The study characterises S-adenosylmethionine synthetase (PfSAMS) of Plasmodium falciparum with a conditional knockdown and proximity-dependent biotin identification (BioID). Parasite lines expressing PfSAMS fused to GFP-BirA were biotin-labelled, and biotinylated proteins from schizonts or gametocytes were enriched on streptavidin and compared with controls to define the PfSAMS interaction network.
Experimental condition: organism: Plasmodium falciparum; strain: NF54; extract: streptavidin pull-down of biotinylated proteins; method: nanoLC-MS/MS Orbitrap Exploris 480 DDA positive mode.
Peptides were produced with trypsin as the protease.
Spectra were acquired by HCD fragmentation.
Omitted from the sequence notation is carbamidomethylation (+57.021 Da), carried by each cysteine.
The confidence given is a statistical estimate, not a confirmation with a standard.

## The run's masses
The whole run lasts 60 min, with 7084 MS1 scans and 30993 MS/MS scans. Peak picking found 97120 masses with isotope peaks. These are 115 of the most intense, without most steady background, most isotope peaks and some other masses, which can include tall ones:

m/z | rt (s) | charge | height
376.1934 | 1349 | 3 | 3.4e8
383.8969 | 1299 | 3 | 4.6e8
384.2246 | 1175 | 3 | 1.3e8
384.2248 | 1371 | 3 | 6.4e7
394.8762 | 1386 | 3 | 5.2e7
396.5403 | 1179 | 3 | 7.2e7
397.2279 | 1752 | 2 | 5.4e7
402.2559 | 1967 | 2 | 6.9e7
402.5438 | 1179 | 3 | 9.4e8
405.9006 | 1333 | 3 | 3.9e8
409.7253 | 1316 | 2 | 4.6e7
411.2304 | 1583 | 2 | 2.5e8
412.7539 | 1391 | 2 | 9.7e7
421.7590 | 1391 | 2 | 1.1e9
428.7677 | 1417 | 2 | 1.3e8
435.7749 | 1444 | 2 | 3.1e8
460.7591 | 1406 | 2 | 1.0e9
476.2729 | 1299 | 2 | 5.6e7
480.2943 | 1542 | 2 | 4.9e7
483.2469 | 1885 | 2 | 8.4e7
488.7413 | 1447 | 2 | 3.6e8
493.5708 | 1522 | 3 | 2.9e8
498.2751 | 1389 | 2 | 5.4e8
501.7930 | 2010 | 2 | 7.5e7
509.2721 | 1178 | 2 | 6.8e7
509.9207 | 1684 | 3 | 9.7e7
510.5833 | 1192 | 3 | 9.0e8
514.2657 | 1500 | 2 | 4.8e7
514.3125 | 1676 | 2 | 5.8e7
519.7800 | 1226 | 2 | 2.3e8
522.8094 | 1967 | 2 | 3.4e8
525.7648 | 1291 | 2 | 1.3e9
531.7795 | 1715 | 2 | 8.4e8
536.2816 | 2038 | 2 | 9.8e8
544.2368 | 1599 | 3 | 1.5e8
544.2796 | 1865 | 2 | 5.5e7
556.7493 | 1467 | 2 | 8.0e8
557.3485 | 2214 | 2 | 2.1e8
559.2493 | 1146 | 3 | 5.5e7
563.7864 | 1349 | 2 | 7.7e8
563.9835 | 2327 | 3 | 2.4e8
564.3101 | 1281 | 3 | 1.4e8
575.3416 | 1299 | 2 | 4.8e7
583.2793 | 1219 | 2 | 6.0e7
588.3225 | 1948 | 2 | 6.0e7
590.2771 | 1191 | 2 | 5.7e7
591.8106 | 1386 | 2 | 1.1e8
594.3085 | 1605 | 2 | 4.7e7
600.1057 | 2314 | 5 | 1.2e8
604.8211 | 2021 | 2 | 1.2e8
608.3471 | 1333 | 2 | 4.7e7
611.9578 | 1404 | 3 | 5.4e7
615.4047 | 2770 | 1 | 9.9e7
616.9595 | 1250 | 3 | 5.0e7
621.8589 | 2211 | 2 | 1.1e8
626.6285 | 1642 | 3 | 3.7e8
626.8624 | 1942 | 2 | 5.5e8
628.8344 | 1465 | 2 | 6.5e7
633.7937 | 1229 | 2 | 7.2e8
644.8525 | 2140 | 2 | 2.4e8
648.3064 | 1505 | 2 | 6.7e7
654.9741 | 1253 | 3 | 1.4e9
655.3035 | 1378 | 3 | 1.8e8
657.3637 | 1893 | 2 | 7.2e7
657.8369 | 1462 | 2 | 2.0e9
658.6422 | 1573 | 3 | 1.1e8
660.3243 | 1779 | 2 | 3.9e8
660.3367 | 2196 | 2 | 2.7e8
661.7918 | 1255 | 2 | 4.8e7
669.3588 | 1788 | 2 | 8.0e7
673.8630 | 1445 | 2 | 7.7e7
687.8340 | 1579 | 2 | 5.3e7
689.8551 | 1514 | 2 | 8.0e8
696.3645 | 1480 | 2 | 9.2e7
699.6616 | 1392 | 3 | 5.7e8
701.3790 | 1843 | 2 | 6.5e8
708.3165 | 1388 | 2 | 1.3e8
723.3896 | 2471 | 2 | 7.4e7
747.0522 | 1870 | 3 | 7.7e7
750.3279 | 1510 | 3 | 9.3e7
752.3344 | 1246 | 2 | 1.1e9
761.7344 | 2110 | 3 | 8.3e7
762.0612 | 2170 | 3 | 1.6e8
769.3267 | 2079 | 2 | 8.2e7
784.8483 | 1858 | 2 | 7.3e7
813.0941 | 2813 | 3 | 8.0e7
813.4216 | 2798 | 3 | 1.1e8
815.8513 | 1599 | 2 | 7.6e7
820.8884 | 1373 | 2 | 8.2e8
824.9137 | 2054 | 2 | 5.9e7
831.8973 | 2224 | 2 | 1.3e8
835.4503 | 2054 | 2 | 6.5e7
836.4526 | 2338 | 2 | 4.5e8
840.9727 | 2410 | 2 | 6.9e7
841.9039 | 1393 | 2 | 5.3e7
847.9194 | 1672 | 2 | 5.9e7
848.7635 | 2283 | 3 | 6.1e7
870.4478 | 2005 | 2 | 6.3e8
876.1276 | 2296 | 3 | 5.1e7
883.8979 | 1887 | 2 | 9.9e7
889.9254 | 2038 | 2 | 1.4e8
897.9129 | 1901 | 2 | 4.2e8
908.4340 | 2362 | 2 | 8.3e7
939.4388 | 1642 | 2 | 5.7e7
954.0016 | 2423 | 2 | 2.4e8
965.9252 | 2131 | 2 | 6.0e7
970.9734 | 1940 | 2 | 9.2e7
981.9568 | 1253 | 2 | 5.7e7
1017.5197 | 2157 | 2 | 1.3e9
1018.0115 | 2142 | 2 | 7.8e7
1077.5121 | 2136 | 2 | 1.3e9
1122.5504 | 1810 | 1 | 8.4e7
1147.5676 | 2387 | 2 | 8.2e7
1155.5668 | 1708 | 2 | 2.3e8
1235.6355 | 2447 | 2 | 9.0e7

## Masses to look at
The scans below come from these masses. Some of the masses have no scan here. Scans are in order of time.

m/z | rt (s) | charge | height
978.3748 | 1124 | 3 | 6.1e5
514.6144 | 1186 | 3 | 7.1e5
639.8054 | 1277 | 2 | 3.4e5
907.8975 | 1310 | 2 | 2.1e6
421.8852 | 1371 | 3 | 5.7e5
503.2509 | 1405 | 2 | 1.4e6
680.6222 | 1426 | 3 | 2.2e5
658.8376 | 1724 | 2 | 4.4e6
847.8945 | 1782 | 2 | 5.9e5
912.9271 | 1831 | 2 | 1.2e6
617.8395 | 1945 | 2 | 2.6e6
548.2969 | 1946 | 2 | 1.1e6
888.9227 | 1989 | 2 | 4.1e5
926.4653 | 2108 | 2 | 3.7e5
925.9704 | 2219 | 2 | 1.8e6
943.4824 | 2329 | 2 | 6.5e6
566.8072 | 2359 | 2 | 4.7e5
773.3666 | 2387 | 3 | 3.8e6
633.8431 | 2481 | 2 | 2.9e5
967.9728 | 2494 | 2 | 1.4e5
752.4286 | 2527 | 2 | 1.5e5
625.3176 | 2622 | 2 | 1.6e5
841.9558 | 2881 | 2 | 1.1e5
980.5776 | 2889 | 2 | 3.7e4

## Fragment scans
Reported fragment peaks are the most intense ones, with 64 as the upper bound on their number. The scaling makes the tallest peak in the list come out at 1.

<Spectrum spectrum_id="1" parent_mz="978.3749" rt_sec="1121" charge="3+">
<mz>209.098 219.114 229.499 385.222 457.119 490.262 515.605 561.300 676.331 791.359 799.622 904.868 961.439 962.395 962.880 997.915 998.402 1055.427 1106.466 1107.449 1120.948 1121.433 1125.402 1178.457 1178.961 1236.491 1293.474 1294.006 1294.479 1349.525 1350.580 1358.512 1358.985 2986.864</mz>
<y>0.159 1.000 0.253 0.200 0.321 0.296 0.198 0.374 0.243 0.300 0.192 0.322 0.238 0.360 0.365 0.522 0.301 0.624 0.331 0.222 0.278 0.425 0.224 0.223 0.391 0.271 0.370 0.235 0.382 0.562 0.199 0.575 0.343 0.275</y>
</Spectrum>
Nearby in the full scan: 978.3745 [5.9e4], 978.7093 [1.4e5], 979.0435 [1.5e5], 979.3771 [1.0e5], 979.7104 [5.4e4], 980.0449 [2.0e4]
Suggested sequence: AFEDDDMDADNTEDDKDEADDASQQK, 0.99
Assignments: 490.262 is y4 | 561.300 is y5 | 676.331 is y6 | 791.359 is y7 | 1106.466 is y10 | 904.868 is y16²⁺ | 962.395 is y17²⁺ | 997.915 is y18²⁺ | 1055.427 is y19²⁺ | 1120.948 is y20²⁺ | 1178.457 is y21²⁺ | 1293.474 is y23²⁺ | 219.114 is b2 | 385.222 is y3-H2O | 1178.961 is y21²⁺ 13C

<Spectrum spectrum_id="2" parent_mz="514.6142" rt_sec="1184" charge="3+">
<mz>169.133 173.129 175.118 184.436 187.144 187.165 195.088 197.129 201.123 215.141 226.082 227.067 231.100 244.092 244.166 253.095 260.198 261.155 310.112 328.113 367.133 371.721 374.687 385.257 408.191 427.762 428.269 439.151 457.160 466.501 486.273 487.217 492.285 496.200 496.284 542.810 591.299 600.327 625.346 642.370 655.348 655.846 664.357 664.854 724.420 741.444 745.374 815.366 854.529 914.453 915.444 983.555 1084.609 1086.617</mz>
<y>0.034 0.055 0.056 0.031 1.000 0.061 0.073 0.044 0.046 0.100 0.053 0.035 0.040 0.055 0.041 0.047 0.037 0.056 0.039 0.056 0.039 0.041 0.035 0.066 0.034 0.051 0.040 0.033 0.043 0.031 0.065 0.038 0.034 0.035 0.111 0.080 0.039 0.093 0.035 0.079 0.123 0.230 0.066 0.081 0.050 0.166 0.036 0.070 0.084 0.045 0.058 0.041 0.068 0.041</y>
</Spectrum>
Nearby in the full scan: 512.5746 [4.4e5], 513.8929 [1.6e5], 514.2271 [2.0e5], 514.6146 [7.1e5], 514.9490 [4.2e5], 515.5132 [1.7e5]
Suggested sequence: TLQDTEIVRPQNK, 0.99
Assignments: 261.155 is y2 | 486.273 is y4 | 642.370 is y5 | 741.444 is y6 | 854.529 is y7 | 427.762 is y7²⁺ | 983.555 is y8 | 492.285 is y8²⁺ | 1084.609 is y9 | 542.810 is y9²⁺ | 600.327 is y10²⁺ | 664.357 is y11²⁺ | 215.141 is b2 | 625.346 is y5-NH3 | 724.420 is y6-NH3 | 655.348 is y11-H2O²⁺ | 655.846 is y11-NH3²⁺ | 197.129 is b2-H2O | 187.144 is a2 | 231.100 is internal TE | 244.092 is internal QD | 664.854 is y11²⁺ 13C

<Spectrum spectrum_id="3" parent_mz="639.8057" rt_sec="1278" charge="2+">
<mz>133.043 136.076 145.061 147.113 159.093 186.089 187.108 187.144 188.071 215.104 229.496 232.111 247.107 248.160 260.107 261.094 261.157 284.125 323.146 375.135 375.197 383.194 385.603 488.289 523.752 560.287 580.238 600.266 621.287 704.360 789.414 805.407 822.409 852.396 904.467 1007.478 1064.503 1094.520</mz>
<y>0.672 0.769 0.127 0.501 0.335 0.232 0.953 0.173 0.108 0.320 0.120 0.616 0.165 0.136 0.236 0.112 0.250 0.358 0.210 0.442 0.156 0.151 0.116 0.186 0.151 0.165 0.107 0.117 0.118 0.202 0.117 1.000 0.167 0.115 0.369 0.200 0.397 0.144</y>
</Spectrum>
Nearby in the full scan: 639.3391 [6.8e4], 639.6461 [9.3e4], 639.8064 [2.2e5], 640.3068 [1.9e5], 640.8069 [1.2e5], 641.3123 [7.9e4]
Suggested sequence: DVCVTTDLNNK, 0.99
Assignments: 147.113 is y1 | 261.157 is y2 | 375.197 is y3 | 488.289 is y4 | 704.360 is y6 | 805.407 is y7 | 904.467 is y8 | 1064.503 is y9 | 215.104 is b2 | 375.135 is b3 | 523.752 is y9-H2O²⁺ | 187.108 is a2 | 232.111 is internal VC-CO | 260.107 is internal VC | 133.043 is Imm-C(cam)

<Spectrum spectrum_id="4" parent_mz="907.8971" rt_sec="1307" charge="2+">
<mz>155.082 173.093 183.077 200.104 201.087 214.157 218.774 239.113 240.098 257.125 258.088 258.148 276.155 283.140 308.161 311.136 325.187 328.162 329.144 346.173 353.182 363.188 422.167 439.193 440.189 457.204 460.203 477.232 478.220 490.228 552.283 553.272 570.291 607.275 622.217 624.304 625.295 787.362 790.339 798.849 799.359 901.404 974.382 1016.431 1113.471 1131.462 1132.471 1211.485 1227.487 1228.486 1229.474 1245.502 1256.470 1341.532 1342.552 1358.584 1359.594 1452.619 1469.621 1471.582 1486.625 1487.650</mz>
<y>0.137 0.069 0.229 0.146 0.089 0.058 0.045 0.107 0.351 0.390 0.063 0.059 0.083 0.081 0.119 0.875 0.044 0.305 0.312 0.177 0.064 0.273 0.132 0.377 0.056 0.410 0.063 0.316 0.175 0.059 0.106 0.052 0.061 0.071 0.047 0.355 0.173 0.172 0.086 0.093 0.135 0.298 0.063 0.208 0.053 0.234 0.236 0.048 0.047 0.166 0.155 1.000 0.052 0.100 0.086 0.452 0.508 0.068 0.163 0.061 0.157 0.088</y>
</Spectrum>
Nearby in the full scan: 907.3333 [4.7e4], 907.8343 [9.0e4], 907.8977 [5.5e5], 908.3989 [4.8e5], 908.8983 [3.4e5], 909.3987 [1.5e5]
Suggested sequence: EAQQINDDNYFNSEK, 0.99
Assignments: 276.155 is y2 | 363.188 is y3 | 477.232 is y4 | 624.304 is y5 | 787.362 is y6 | 901.404 is y7 | 1016.431 is y8 | 1131.462 is y9 | 1245.502 is y10 | 1358.584 is y11 | 201.087 is b2 | 329.144 is b3 | 457.204 is b4 | 570.291 is b5 | 799.359 is b7 | 1452.619 is b12 | 258.148 is y2-H2O | 460.203 is y4-NH3 | 607.275 is y5-NH3 | 1227.487 is y10-H2O | 1228.486 is y10-NH3 | 1469.621 is y12-NH3 | 798.849 is y13-H2O²⁺ | 183.077 is b2-H2O | 311.136 is b3-H2O | 439.193 is b4-H2O | 552.283 is b5-H2O | 173.093 is a2 | 200.104 is internal AQ | 257.125 is internal QQ | 328.162 is internal AQQ | 1132.471 is y9 13C | 1359.594 is y11 13C

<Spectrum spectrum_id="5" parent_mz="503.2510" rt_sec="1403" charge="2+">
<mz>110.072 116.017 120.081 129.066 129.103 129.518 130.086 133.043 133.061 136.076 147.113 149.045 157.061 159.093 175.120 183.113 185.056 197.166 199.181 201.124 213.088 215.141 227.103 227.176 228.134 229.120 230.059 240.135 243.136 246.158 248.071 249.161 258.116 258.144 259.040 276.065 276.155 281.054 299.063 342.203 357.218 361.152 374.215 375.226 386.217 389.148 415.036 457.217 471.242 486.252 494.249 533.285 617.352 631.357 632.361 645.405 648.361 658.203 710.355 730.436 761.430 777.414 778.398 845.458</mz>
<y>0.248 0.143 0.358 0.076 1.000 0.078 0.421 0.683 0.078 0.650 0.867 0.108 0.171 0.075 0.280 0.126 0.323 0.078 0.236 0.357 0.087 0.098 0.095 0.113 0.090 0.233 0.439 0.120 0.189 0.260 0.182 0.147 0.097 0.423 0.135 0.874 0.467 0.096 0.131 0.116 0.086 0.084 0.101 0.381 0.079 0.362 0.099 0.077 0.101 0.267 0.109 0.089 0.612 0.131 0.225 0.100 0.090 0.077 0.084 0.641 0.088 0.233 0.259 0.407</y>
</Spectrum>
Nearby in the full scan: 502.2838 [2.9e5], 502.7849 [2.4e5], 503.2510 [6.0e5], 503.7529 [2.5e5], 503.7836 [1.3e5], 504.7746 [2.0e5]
Suggested sequence: CDLIEVEK, 0.99
Assignments: 147.113 is y1 | 276.155 is y2 | 375.226 is y3 | 617.352 is y5 | 730.436 is y6 | 845.458 is y7 | 276.065 is b2 | 389.148 is b3 | 129.103 is y1-H2O | 130.086 is y1-NH3 | 258.144 is y2-H2O | 357.218 is y3-H2O | 486.252 is y4-H2O | 133.043 is a1 | 248.071 is a2 | 361.152 is a3 | 494.249 is prec-H2O²⁺ | 199.181 is internal LI-CO | 201.124 is internal DL-CO | 215.141 is internal IE-CO | 227.176 is internal LI | 229.120 is internal DL | 243.136 is internal IE | 342.203 is internal DLI | 471.242 is internal DLIE

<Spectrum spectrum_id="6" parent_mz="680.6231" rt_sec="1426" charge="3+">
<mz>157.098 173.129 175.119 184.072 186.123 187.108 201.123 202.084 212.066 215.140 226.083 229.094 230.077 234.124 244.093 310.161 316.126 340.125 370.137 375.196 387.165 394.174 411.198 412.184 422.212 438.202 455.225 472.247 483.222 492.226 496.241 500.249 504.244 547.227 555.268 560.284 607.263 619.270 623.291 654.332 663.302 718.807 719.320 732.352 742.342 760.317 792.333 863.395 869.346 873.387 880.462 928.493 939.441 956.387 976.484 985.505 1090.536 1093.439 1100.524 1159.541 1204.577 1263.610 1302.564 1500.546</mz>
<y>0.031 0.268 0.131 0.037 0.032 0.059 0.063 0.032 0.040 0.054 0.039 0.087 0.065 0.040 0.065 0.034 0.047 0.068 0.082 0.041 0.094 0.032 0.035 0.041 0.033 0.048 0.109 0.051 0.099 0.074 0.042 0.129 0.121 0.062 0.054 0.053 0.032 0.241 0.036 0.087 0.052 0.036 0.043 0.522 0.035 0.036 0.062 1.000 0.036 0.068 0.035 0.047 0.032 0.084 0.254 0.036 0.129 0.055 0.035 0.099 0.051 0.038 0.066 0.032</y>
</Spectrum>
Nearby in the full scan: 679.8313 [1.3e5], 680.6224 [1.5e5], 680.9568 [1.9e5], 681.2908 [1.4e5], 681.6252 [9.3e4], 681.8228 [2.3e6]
Suggested sequence: ENNVM(+15.99)TIEHSDFDGMER, 0.90
Assignments: 175.119 is y1 | 492.226 is y4 | 869.346 is y7 | 956.387 is y8 | 1093.439 is y9 | 547.227 is y9²⁺ | 718.807 is y12²⁺ | 792.333 is y13²⁺ | 244.093 is b2 | 226.083 is b2-H2O | 340.125 is b3-H2O

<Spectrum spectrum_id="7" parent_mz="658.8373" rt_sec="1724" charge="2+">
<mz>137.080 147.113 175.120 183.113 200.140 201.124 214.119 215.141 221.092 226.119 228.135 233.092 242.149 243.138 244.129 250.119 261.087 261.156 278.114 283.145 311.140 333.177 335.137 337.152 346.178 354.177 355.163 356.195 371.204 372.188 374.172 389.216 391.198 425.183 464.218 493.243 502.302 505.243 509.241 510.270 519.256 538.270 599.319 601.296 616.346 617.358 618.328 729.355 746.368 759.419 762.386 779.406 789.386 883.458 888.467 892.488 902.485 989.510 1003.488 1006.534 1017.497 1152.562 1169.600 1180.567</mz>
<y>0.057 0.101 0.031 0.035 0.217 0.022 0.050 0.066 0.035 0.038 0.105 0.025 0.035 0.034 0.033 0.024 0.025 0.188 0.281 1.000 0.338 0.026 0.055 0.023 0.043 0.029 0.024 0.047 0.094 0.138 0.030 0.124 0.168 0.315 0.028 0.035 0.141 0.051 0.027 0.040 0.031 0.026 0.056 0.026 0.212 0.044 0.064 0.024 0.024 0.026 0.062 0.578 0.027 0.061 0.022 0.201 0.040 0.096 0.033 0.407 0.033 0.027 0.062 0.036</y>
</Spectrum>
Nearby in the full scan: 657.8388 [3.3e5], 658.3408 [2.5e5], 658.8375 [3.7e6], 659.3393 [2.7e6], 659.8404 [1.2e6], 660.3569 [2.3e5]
Suggested sequence: FYNIYNLQNK, 0.99
Assignments: 147.113 is y1 | 261.156 is y2 | 389.216 is y3 | 502.302 is y4 | 616.346 is y5 | 779.406 is y6 | 892.488 is y7 | 1006.534 is y8 | 1169.600 is y9 | 311.140 is b2 | 425.183 is b3 | 538.270 is b4 | 244.129 is y2-NH3 | 371.204 is y3-H2O | 372.188 is y3-NH3 | 599.319 is y5-NH3 | 762.386 is y6-NH3 | 989.510 is y8-NH3 | 283.145 is a2 | 510.270 is a4 | 200.140 is internal NI-CO | 228.135 is internal NI | 242.149 is internal LQ | 250.119 is internal YN-CO | 278.114 is internal YN | 356.195 is internal NLQ | 391.198 is internal YNI | 505.243 is internal NIYN | 519.256 is internal YNLQ

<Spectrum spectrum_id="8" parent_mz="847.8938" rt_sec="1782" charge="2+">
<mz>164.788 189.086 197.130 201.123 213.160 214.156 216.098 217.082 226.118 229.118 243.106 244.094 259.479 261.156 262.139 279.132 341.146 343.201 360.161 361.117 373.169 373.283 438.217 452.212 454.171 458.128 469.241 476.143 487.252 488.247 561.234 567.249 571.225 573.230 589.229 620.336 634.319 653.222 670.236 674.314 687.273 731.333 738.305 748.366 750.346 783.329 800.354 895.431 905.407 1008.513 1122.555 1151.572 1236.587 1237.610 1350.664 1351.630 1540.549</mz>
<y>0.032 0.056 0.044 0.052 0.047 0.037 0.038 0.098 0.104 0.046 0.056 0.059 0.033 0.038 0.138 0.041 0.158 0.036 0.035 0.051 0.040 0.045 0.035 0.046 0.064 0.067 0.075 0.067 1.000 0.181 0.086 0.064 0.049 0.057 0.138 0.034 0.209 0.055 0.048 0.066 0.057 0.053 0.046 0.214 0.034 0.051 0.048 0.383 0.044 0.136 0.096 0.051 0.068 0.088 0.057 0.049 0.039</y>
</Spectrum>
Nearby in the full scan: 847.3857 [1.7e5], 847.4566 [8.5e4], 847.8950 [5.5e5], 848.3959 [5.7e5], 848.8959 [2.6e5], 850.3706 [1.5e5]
Suggested sequence: TDQNNNIFNFPQDK, 0.99
Assignments: 262.139 is y2 | 487.252 is y4 | 634.319 is y5 | 748.366 is y6 | 895.431 is y7 | 1008.513 is y8 | 1122.555 is y9 | 1236.587 is y10 | 1350.664 is y11 | 217.082 is b2 | 573.230 is b5 | 687.273 is b6 | 800.354 is b7 | 373.169 is y3-NH3 | 469.241 is y4-H2O | 731.333 is y6-NH3 | 670.236 is b6-NH3 | 783.329 is b7-NH3 | 189.086 is a2 | 216.098 is internal DQ-CO | 226.118 is internal PQ | 244.094 is internal DQ | 341.146 is internal PQD

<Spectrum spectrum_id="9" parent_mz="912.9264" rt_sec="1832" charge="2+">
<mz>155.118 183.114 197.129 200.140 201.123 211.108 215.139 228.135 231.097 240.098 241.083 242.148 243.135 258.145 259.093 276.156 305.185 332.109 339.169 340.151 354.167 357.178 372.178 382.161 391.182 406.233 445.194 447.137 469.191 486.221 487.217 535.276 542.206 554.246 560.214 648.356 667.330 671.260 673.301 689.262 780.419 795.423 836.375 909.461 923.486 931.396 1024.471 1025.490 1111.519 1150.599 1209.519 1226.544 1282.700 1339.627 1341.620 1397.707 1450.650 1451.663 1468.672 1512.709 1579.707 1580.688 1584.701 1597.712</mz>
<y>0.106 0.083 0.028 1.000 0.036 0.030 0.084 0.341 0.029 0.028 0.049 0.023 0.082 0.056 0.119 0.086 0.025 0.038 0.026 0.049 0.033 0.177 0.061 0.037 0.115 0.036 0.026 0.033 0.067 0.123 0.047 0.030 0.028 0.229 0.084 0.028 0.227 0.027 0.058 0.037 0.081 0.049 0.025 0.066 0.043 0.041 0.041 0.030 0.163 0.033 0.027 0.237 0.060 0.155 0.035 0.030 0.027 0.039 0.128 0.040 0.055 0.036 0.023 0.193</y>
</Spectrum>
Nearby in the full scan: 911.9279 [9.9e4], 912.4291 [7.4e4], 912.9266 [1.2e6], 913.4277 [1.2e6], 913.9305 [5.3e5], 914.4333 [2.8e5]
Suggested sequence: NIEELDSDEILYDEK, 0.99
Assignments: 276.156 is y2 | 391.182 is y3 | 554.246 is y4 | 667.330 is y5 | 780.419 is y6 | 909.461 is y7 | 1111.519 is y9 | 1226.544 is y10 | 1339.627 is y11 | 1468.672 is y12 | 1597.712 is y13 | 228.135 is b2 | 357.178 is b3 | 486.221 is b4 | 258.145 is y2-H2O | 1209.519 is y10-NH3 | 1450.650 is y12-H2O | 1579.707 is y13-H2O | 1580.688 is y13-NH3 | 211.108 is b2-NH3 | 339.169 is b3-H2O | 340.151 is b3-NH3 | 469.191 is b4-NH3 | 200.140 is a2 | 215.139 is internal IE-CO | 231.097 is internal EE-CO | 241.083 is internal EE-H2O | 243.135 is internal IE | 259.093 is internal EE | 332.109 is internal SDE | 354.167 is internal IEE-H2O | 372.178 is internal IEE | 445.194 is internal ELDS | 447.137 is internal DSDE | 1451.663 is y12-H2O 13C

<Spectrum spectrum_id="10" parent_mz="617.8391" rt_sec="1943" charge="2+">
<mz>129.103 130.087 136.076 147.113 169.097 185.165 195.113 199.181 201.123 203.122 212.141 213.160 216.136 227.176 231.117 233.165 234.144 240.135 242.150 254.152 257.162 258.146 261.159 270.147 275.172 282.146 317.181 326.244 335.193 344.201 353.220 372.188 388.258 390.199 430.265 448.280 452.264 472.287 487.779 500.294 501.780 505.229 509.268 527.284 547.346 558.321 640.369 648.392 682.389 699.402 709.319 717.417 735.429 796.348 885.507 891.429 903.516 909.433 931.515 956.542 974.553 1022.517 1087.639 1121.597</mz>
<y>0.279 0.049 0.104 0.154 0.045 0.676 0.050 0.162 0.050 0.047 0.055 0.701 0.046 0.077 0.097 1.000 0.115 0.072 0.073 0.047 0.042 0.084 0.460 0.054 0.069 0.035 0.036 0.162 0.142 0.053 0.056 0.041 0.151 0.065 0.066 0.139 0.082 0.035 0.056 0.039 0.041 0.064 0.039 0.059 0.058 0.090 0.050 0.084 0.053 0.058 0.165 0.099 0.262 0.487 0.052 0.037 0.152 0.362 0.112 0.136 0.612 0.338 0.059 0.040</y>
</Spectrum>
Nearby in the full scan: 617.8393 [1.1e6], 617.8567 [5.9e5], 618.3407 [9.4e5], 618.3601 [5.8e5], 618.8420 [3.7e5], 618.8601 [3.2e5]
Suggested sequence: LVILSGFDENK, 0.99
Assignments: 147.113 is y1 | 261.159 is y2 | 390.199 is y3 | 505.229 is y4 | 709.319 is y6 | 796.348 is y7 | 909.433 is y8 | 1022.517 is y9 | 1121.597 is y10 | 213.160 is b2 | 326.244 is b3 | 129.103 is y1-H2O | 130.087 is y1-NH3 | 372.188 is y3-H2O | 891.429 is y8-H2O | 185.165 is a2 | 199.181 is internal IL-CO | 201.123 is internal LS | 227.176 is internal IL | 240.135 is internal LSG-H2O | 258.146 is internal LSG

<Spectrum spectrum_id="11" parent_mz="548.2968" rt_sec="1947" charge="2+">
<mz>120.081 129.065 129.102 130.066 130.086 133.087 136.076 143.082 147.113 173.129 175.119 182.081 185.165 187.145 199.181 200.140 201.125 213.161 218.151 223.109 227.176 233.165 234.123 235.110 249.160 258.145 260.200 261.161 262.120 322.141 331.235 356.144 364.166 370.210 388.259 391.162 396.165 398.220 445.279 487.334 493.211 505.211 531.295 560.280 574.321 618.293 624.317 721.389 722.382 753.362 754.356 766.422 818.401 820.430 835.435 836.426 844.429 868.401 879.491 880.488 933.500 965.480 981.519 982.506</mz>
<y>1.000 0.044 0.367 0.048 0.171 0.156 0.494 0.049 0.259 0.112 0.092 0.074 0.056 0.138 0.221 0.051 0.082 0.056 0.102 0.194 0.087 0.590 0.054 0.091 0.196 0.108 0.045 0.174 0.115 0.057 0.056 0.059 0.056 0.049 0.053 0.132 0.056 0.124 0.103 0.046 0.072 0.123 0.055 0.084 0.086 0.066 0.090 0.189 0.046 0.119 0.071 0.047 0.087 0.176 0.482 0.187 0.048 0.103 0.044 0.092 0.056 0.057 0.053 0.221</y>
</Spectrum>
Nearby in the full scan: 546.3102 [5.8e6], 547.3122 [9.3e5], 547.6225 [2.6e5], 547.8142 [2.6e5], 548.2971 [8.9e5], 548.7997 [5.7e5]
Suggested sequence: IFNFENIAK, 0.99
Assignments: 147.113 is y1 | 218.151 is y2 | 331.235 is y3 | 445.279 is y4 | 574.321 is y5 | 721.389 is y6 | 835.435 is y7 | 982.506 is y8 | 261.161 is b2 | 129.102 is y1-H2O | 130.086 is y1-NH3 | 200.140 is y2-H2O | 201.125 is y2-NH3 | 818.401 is y7-NH3 | 965.480 is y8-NH3 | 233.165 is a2 | 234.123 is internal FN-CO | 262.120 is internal FN | 391.162 is internal NFE | 120.081 is Imm-F

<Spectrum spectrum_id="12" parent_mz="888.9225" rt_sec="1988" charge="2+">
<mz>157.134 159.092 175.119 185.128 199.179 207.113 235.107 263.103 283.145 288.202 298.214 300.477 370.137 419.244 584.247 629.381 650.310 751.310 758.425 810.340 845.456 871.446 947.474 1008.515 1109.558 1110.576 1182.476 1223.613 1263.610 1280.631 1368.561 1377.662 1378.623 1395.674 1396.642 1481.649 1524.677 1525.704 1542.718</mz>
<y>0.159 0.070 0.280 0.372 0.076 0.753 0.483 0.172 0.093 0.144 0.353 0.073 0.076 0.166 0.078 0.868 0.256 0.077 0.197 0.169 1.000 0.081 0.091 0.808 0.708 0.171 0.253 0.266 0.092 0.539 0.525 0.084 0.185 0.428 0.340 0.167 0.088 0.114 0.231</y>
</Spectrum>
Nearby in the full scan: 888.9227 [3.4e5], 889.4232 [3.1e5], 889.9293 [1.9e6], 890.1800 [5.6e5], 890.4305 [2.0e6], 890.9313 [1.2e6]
Suggested sequence: AYFDGNTYSEPIMLR, 0.99
Assignments: 175.119 is y1 | 288.202 is y2 | 419.244 is y3 | 629.381 is y5 | 758.425 is y6 | 845.456 is y7 | 1008.515 is y8 | 1109.558 is y9 | 1223.613 is y10 | 1280.631 is y11 | 1395.674 is y12 | 1542.718 is y13 | 235.107 is b2 | 1263.610 is y11-NH3 | 1377.662 is y12-H2O | 1378.623 is y12-NH3 | 1525.704 is y13-NH3 | 751.310 is b7-H2O | 207.113 is a2 | 263.103 is internal FD

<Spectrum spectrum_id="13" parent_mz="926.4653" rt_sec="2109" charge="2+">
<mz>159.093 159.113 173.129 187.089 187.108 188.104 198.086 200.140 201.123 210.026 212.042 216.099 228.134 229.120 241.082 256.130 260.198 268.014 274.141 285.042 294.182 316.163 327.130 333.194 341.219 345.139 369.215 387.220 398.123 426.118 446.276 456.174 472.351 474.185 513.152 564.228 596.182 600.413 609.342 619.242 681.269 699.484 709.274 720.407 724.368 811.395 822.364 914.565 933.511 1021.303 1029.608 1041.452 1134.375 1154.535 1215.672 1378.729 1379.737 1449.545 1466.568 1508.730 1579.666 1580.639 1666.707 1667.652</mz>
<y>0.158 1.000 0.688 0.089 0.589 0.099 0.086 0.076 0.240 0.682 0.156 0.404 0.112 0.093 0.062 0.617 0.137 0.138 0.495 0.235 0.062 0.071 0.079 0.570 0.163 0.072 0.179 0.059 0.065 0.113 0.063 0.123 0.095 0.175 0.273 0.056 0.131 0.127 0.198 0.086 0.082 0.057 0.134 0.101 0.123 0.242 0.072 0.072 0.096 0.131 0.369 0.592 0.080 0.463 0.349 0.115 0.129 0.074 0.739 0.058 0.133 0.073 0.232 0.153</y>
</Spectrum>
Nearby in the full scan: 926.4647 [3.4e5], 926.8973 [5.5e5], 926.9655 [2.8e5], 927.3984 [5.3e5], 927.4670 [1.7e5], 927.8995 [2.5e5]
Suggested sequence: NTEEYWN(+0.98)NTVQLVLK, 0.90; else NTEEYWNN(+0.98)TVQLVLK, 0.05
The site of the modification is ambiguous.
Assignments, assuming the first: 260.198 is y2 | 472.351 is y4 | 600.413 is y5 | 699.484 is y6 | 914.565 is y8 | 1029.608 is y9 | 1215.672 is y10 | 1378.729 is y11 | 216.099 is b2 | 345.139 is b3 | 474.185 is b4 | 198.086 is b2-H2O | 327.130 is b3-H2O | 456.174 is b4-H2O | 619.242 is b5-H2O | 188.104 is a2 | 159.093 is Imm-W | 1379.737 is y11 13C

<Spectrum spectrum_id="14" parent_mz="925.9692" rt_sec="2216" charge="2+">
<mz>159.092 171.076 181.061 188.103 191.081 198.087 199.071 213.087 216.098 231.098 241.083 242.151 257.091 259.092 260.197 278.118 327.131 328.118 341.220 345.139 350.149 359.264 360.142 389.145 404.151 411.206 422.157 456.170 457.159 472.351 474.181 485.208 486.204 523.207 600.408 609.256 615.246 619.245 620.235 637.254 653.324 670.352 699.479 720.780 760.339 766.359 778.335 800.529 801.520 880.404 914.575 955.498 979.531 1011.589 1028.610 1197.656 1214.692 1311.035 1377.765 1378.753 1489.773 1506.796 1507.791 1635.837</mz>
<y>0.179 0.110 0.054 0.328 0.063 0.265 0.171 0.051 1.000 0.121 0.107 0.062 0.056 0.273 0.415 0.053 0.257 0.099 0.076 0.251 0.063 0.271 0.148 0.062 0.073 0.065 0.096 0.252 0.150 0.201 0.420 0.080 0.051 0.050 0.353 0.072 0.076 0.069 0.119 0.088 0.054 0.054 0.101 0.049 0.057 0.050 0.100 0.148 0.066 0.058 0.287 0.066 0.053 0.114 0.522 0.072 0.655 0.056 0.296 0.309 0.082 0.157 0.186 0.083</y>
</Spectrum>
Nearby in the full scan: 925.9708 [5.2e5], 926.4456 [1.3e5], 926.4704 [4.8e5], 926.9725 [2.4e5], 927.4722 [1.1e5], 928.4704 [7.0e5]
Compared with scan 13, this peptide measures about 0.99 Da lighter. Shared peaks include scan 13's b2, b3, b4, y2, y4, y5, y6 and y8. Moved by the same mass: that scan's y9 to 1028.610, y10 to 1214.692, y11 to 1377.765.
Suggested sequence: NTEEYWNNTVQLVLK, 0.99
Assignments: 260.197 is y2 | 359.264 is y3 | 472.351 is y4 | 600.408 is y5 | 699.479 is y6 | 800.529 is y7 | 914.575 is y8 | 1028.610 is y9 | 1214.692 is y10 | 1377.765 is y11 | 1506.796 is y12 | 1635.837 is y13 | 216.098 is b2 | 345.139 is b3 | 474.181 is b4 | 637.254 is b5 | 1011.589 is y9-NH3 | 1197.656 is y10-NH3 | 1489.773 is y12-NH3 | 198.087 is b2-H2O | 199.071 is b2-NH3 | 327.131 is b3-H2O | 328.118 is b3-NH3 | 456.170 is b4-H2O | 457.159 is b4-NH3 | 619.245 is b5-H2O | 188.103 is a2 | 609.256 is a5 | 213.087 is internal TE-H2O | 231.098 is internal TE | 241.083 is internal EE-H2O | 242.151 is internal QL | 259.092 is internal EE | 341.220 is internal VQL | 350.149 is internal YW | 360.142 is internal TEE | 422.157 is internal EEY | 523.207 is internal TEEY | 159.092 is Imm-W | 1507.791 is y12 13C

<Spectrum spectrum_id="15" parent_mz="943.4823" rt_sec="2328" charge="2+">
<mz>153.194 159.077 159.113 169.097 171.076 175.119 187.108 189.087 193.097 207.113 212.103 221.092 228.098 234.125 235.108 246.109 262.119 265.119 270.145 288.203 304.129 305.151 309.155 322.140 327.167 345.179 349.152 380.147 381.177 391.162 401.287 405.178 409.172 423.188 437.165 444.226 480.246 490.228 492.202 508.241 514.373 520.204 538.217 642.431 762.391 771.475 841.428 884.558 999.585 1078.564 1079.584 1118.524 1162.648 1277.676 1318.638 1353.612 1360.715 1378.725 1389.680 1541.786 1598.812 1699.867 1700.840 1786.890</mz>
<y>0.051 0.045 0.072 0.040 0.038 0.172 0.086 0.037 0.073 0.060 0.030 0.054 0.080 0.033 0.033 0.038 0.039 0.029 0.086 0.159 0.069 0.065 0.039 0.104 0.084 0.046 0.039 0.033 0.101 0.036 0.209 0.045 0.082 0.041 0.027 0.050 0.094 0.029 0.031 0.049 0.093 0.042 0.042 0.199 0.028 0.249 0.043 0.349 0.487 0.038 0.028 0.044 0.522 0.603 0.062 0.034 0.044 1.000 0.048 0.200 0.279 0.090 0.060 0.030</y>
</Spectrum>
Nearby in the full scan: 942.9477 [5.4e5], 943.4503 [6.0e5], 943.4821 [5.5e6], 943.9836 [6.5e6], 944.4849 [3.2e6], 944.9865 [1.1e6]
Suggested sequence: VSTGYTDYDLEQIILR, 0.99
Assignments: 175.119 is y1 | 288.203 is y2 | 401.287 is y3 | 514.373 is y4 | 642.431 is y5 | 771.475 is y6 | 884.558 is y7 | 999.585 is y8 | 1162.648 is y9 | 1277.676 is y10 | 1378.725 is y11 | 1541.786 is y12 | 1598.812 is y13 | 1699.867 is y14 | 1786.890 is y15 | 187.108 is b2 | 345.179 is b4 | 508.241 is b5 | 1360.715 is y11-H2O | 762.391 is y12-H2O²⁺ | 841.428 is y14-H2O²⁺ | 169.097 is b2-H2O | 270.145 is b3-H2O | 327.167 is b4-H2O | 490.228 is b5-H2O | 159.113 is a2 | 480.246 is a5 | 159.077 is internal TG | 171.076 is internal ST-H2O | 189.087 is internal ST | 193.097 is internal GY-CO | 221.092 is internal GY | 228.098 is internal STG-H2O | 246.109 is internal STG | 265.119 is internal YT | 304.129 is internal TGY-H2O | 322.140 is internal TGY | 380.147 is internal YTD | 409.172 is internal STGY | 423.188 is internal TGYT | 437.165 is internal GYTD

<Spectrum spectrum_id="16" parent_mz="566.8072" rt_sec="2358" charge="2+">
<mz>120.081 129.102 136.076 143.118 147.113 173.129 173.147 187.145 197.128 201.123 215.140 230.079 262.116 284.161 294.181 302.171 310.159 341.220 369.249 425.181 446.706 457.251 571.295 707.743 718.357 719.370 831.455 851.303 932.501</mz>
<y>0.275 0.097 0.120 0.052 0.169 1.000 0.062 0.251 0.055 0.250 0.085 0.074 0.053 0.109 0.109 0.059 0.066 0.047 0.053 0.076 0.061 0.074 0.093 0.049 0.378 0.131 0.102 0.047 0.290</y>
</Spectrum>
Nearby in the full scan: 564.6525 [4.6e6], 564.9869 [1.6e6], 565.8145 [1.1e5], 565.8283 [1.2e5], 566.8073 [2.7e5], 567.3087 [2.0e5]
Suggested sequence: SLTIFNYFK, 0.99
Assignments: 147.113 is y1 | 294.181 is y2 | 457.251 is y3 | 571.295 is y4 | 718.357 is y5 | 831.455 is y6 | 932.501 is y7 | 201.123 is b2 | 302.171 is b3 | 129.102 is y1-H2O | 284.161 is b3-H2O | 173.129 is a2 | 187.145 is internal LT-CO | 197.128 is internal LT-H2O | 215.140 is internal LT | 425.181 is internal FNY | 120.081 is Imm-F | 136.076 is Imm-Y

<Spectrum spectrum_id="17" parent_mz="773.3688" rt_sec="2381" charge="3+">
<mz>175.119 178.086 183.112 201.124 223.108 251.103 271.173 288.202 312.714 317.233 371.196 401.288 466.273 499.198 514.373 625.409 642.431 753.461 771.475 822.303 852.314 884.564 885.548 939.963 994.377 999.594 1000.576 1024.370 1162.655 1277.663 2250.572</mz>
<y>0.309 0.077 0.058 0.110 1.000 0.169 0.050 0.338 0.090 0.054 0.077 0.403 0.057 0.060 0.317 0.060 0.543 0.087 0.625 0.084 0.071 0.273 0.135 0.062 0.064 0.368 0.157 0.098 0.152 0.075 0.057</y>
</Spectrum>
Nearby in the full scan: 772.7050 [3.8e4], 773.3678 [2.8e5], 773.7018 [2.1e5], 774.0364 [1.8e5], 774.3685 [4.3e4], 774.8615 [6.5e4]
Suggested sequence: unassigned

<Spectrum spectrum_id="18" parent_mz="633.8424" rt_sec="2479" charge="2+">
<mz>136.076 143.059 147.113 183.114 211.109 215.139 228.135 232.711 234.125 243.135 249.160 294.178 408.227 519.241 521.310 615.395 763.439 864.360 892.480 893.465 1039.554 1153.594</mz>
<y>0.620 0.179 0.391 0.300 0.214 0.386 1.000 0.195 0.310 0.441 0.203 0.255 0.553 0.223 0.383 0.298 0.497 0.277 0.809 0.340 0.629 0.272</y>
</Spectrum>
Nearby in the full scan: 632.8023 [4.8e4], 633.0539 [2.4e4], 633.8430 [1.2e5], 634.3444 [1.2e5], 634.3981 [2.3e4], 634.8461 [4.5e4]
Suggested sequence: INFEEILNFK, 0.99
Assignments: 147.113 is y1 | 294.178 is y2 | 408.227 is y3 | 521.310 is y4 | 763.439 is y6 | 892.480 is y7 | 1039.554 is y8 | 1153.594 is y9 | 228.135 is b2 | 211.109 is b2-NH3 | 215.139 is internal EI-CO | 243.135 is internal EI

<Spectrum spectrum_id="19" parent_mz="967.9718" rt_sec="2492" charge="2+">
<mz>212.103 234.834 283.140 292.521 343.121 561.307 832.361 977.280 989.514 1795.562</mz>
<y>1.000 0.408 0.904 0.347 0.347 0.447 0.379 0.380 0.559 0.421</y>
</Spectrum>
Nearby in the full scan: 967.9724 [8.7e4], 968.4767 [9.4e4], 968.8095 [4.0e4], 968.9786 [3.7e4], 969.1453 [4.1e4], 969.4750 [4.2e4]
Suggested sequence: NPKDWWQQHGPDIWK, 0.45
Assignments: 561.307 is y4 | 212.103 is b2

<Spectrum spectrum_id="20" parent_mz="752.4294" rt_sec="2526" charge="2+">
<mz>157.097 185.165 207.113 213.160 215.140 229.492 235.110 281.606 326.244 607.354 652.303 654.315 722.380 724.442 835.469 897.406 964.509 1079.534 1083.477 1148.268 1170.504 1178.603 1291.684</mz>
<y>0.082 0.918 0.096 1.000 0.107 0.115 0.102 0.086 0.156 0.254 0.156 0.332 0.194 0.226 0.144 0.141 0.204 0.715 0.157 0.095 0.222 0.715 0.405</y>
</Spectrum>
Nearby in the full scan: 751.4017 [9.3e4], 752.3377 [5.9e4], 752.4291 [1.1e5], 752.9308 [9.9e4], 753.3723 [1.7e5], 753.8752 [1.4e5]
Suggested sequence: IVIVDELDFIATR, 0.99
Assignments: 607.354 is y5 | 722.380 is y6 | 835.469 is y7 | 964.509 is y8 | 1079.534 is y9 | 1178.603 is y10 | 1291.684 is y11 | 213.160 is b2 | 326.244 is b3 | 185.165 is a2

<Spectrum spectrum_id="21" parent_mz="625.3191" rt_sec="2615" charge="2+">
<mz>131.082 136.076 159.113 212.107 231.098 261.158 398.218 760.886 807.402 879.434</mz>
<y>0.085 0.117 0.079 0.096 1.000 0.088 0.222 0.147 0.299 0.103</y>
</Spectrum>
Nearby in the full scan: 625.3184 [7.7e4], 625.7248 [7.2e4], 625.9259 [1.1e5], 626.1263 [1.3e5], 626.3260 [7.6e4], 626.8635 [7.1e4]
Suggested sequence: IFHFFDVLPD, 0.70
Assignments: 231.098 is y2 | 261.158 is b2 | 398.218 is b3

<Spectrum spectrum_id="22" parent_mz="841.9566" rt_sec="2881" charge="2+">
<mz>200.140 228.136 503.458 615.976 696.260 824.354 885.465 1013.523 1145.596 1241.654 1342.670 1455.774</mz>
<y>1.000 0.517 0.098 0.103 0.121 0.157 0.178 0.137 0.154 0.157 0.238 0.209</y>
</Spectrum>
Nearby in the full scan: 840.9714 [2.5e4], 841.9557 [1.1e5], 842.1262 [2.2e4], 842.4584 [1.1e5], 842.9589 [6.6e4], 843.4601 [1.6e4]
Suggested sequence: NIITDIQYIADYIK, 0.90
Assignments: 885.465 is y7 | 1013.523 is y8 | 1241.654 is y10 | 1342.670 is y11 | 1455.774 is y12 | 228.136 is b2 | 200.140 is a2

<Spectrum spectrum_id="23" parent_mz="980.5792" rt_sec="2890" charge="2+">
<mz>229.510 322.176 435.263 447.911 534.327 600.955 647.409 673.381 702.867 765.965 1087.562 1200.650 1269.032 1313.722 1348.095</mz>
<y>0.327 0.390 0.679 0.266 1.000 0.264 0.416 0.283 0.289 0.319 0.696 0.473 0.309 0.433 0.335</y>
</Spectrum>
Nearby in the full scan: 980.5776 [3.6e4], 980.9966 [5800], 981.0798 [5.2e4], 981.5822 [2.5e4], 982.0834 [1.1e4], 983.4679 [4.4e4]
Suggested sequence: (-17.03)-QIPLVLIIGDEIEQGIVK, 0.90
Assignments: 673.381 is y6 | 1087.562 is y10 | 1200.650 is y11 | 1313.722 is y12 | 322.176 is b3 | 435.263 is b4 | 534.327 is b5 | 647.409 is b6

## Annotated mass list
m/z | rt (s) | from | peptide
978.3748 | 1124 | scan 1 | AFEDDDMDADNTEDDKDEADDASQQK
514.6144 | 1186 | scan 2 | TLQDTEIVRPQNK
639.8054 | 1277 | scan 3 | DVCVTTDLNNK
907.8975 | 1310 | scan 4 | EAQQINDDNYFNSEK
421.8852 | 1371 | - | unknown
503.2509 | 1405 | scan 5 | CDLIEVEK
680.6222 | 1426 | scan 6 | ENNVM(+15.99)TIEHSDFDGMER
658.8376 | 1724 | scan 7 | FYNIYNLQNK
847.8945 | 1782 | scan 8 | TDQNNNIFNFPQDK
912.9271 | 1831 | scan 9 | NIEELDSDEILYDEK
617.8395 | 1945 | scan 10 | LVILSGFDENK
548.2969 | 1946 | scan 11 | IFNFENIAK
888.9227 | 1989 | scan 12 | AYFDGNTYSEPIMLR
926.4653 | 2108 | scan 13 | NTEEYWN(+0.98)NTVQLVLK (site uncertain)
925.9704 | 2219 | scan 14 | NTEEYWNNTVQLVLK
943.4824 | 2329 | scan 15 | VSTGYTDYDLEQIILR
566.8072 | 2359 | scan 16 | SLTIFNYFK
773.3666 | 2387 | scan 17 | unknown
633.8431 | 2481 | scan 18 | INFEEILNFK
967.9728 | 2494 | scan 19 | NPKDWWQQHGPDIWK (only a guess)
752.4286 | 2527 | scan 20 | IVIVDELDFIATR
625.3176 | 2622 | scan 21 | IFHFFDVLPD (uncertain)
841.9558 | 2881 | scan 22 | NIITDIQYIADYIK
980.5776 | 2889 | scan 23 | (-17.03)-QIPLVLIIGDEIEQGIVK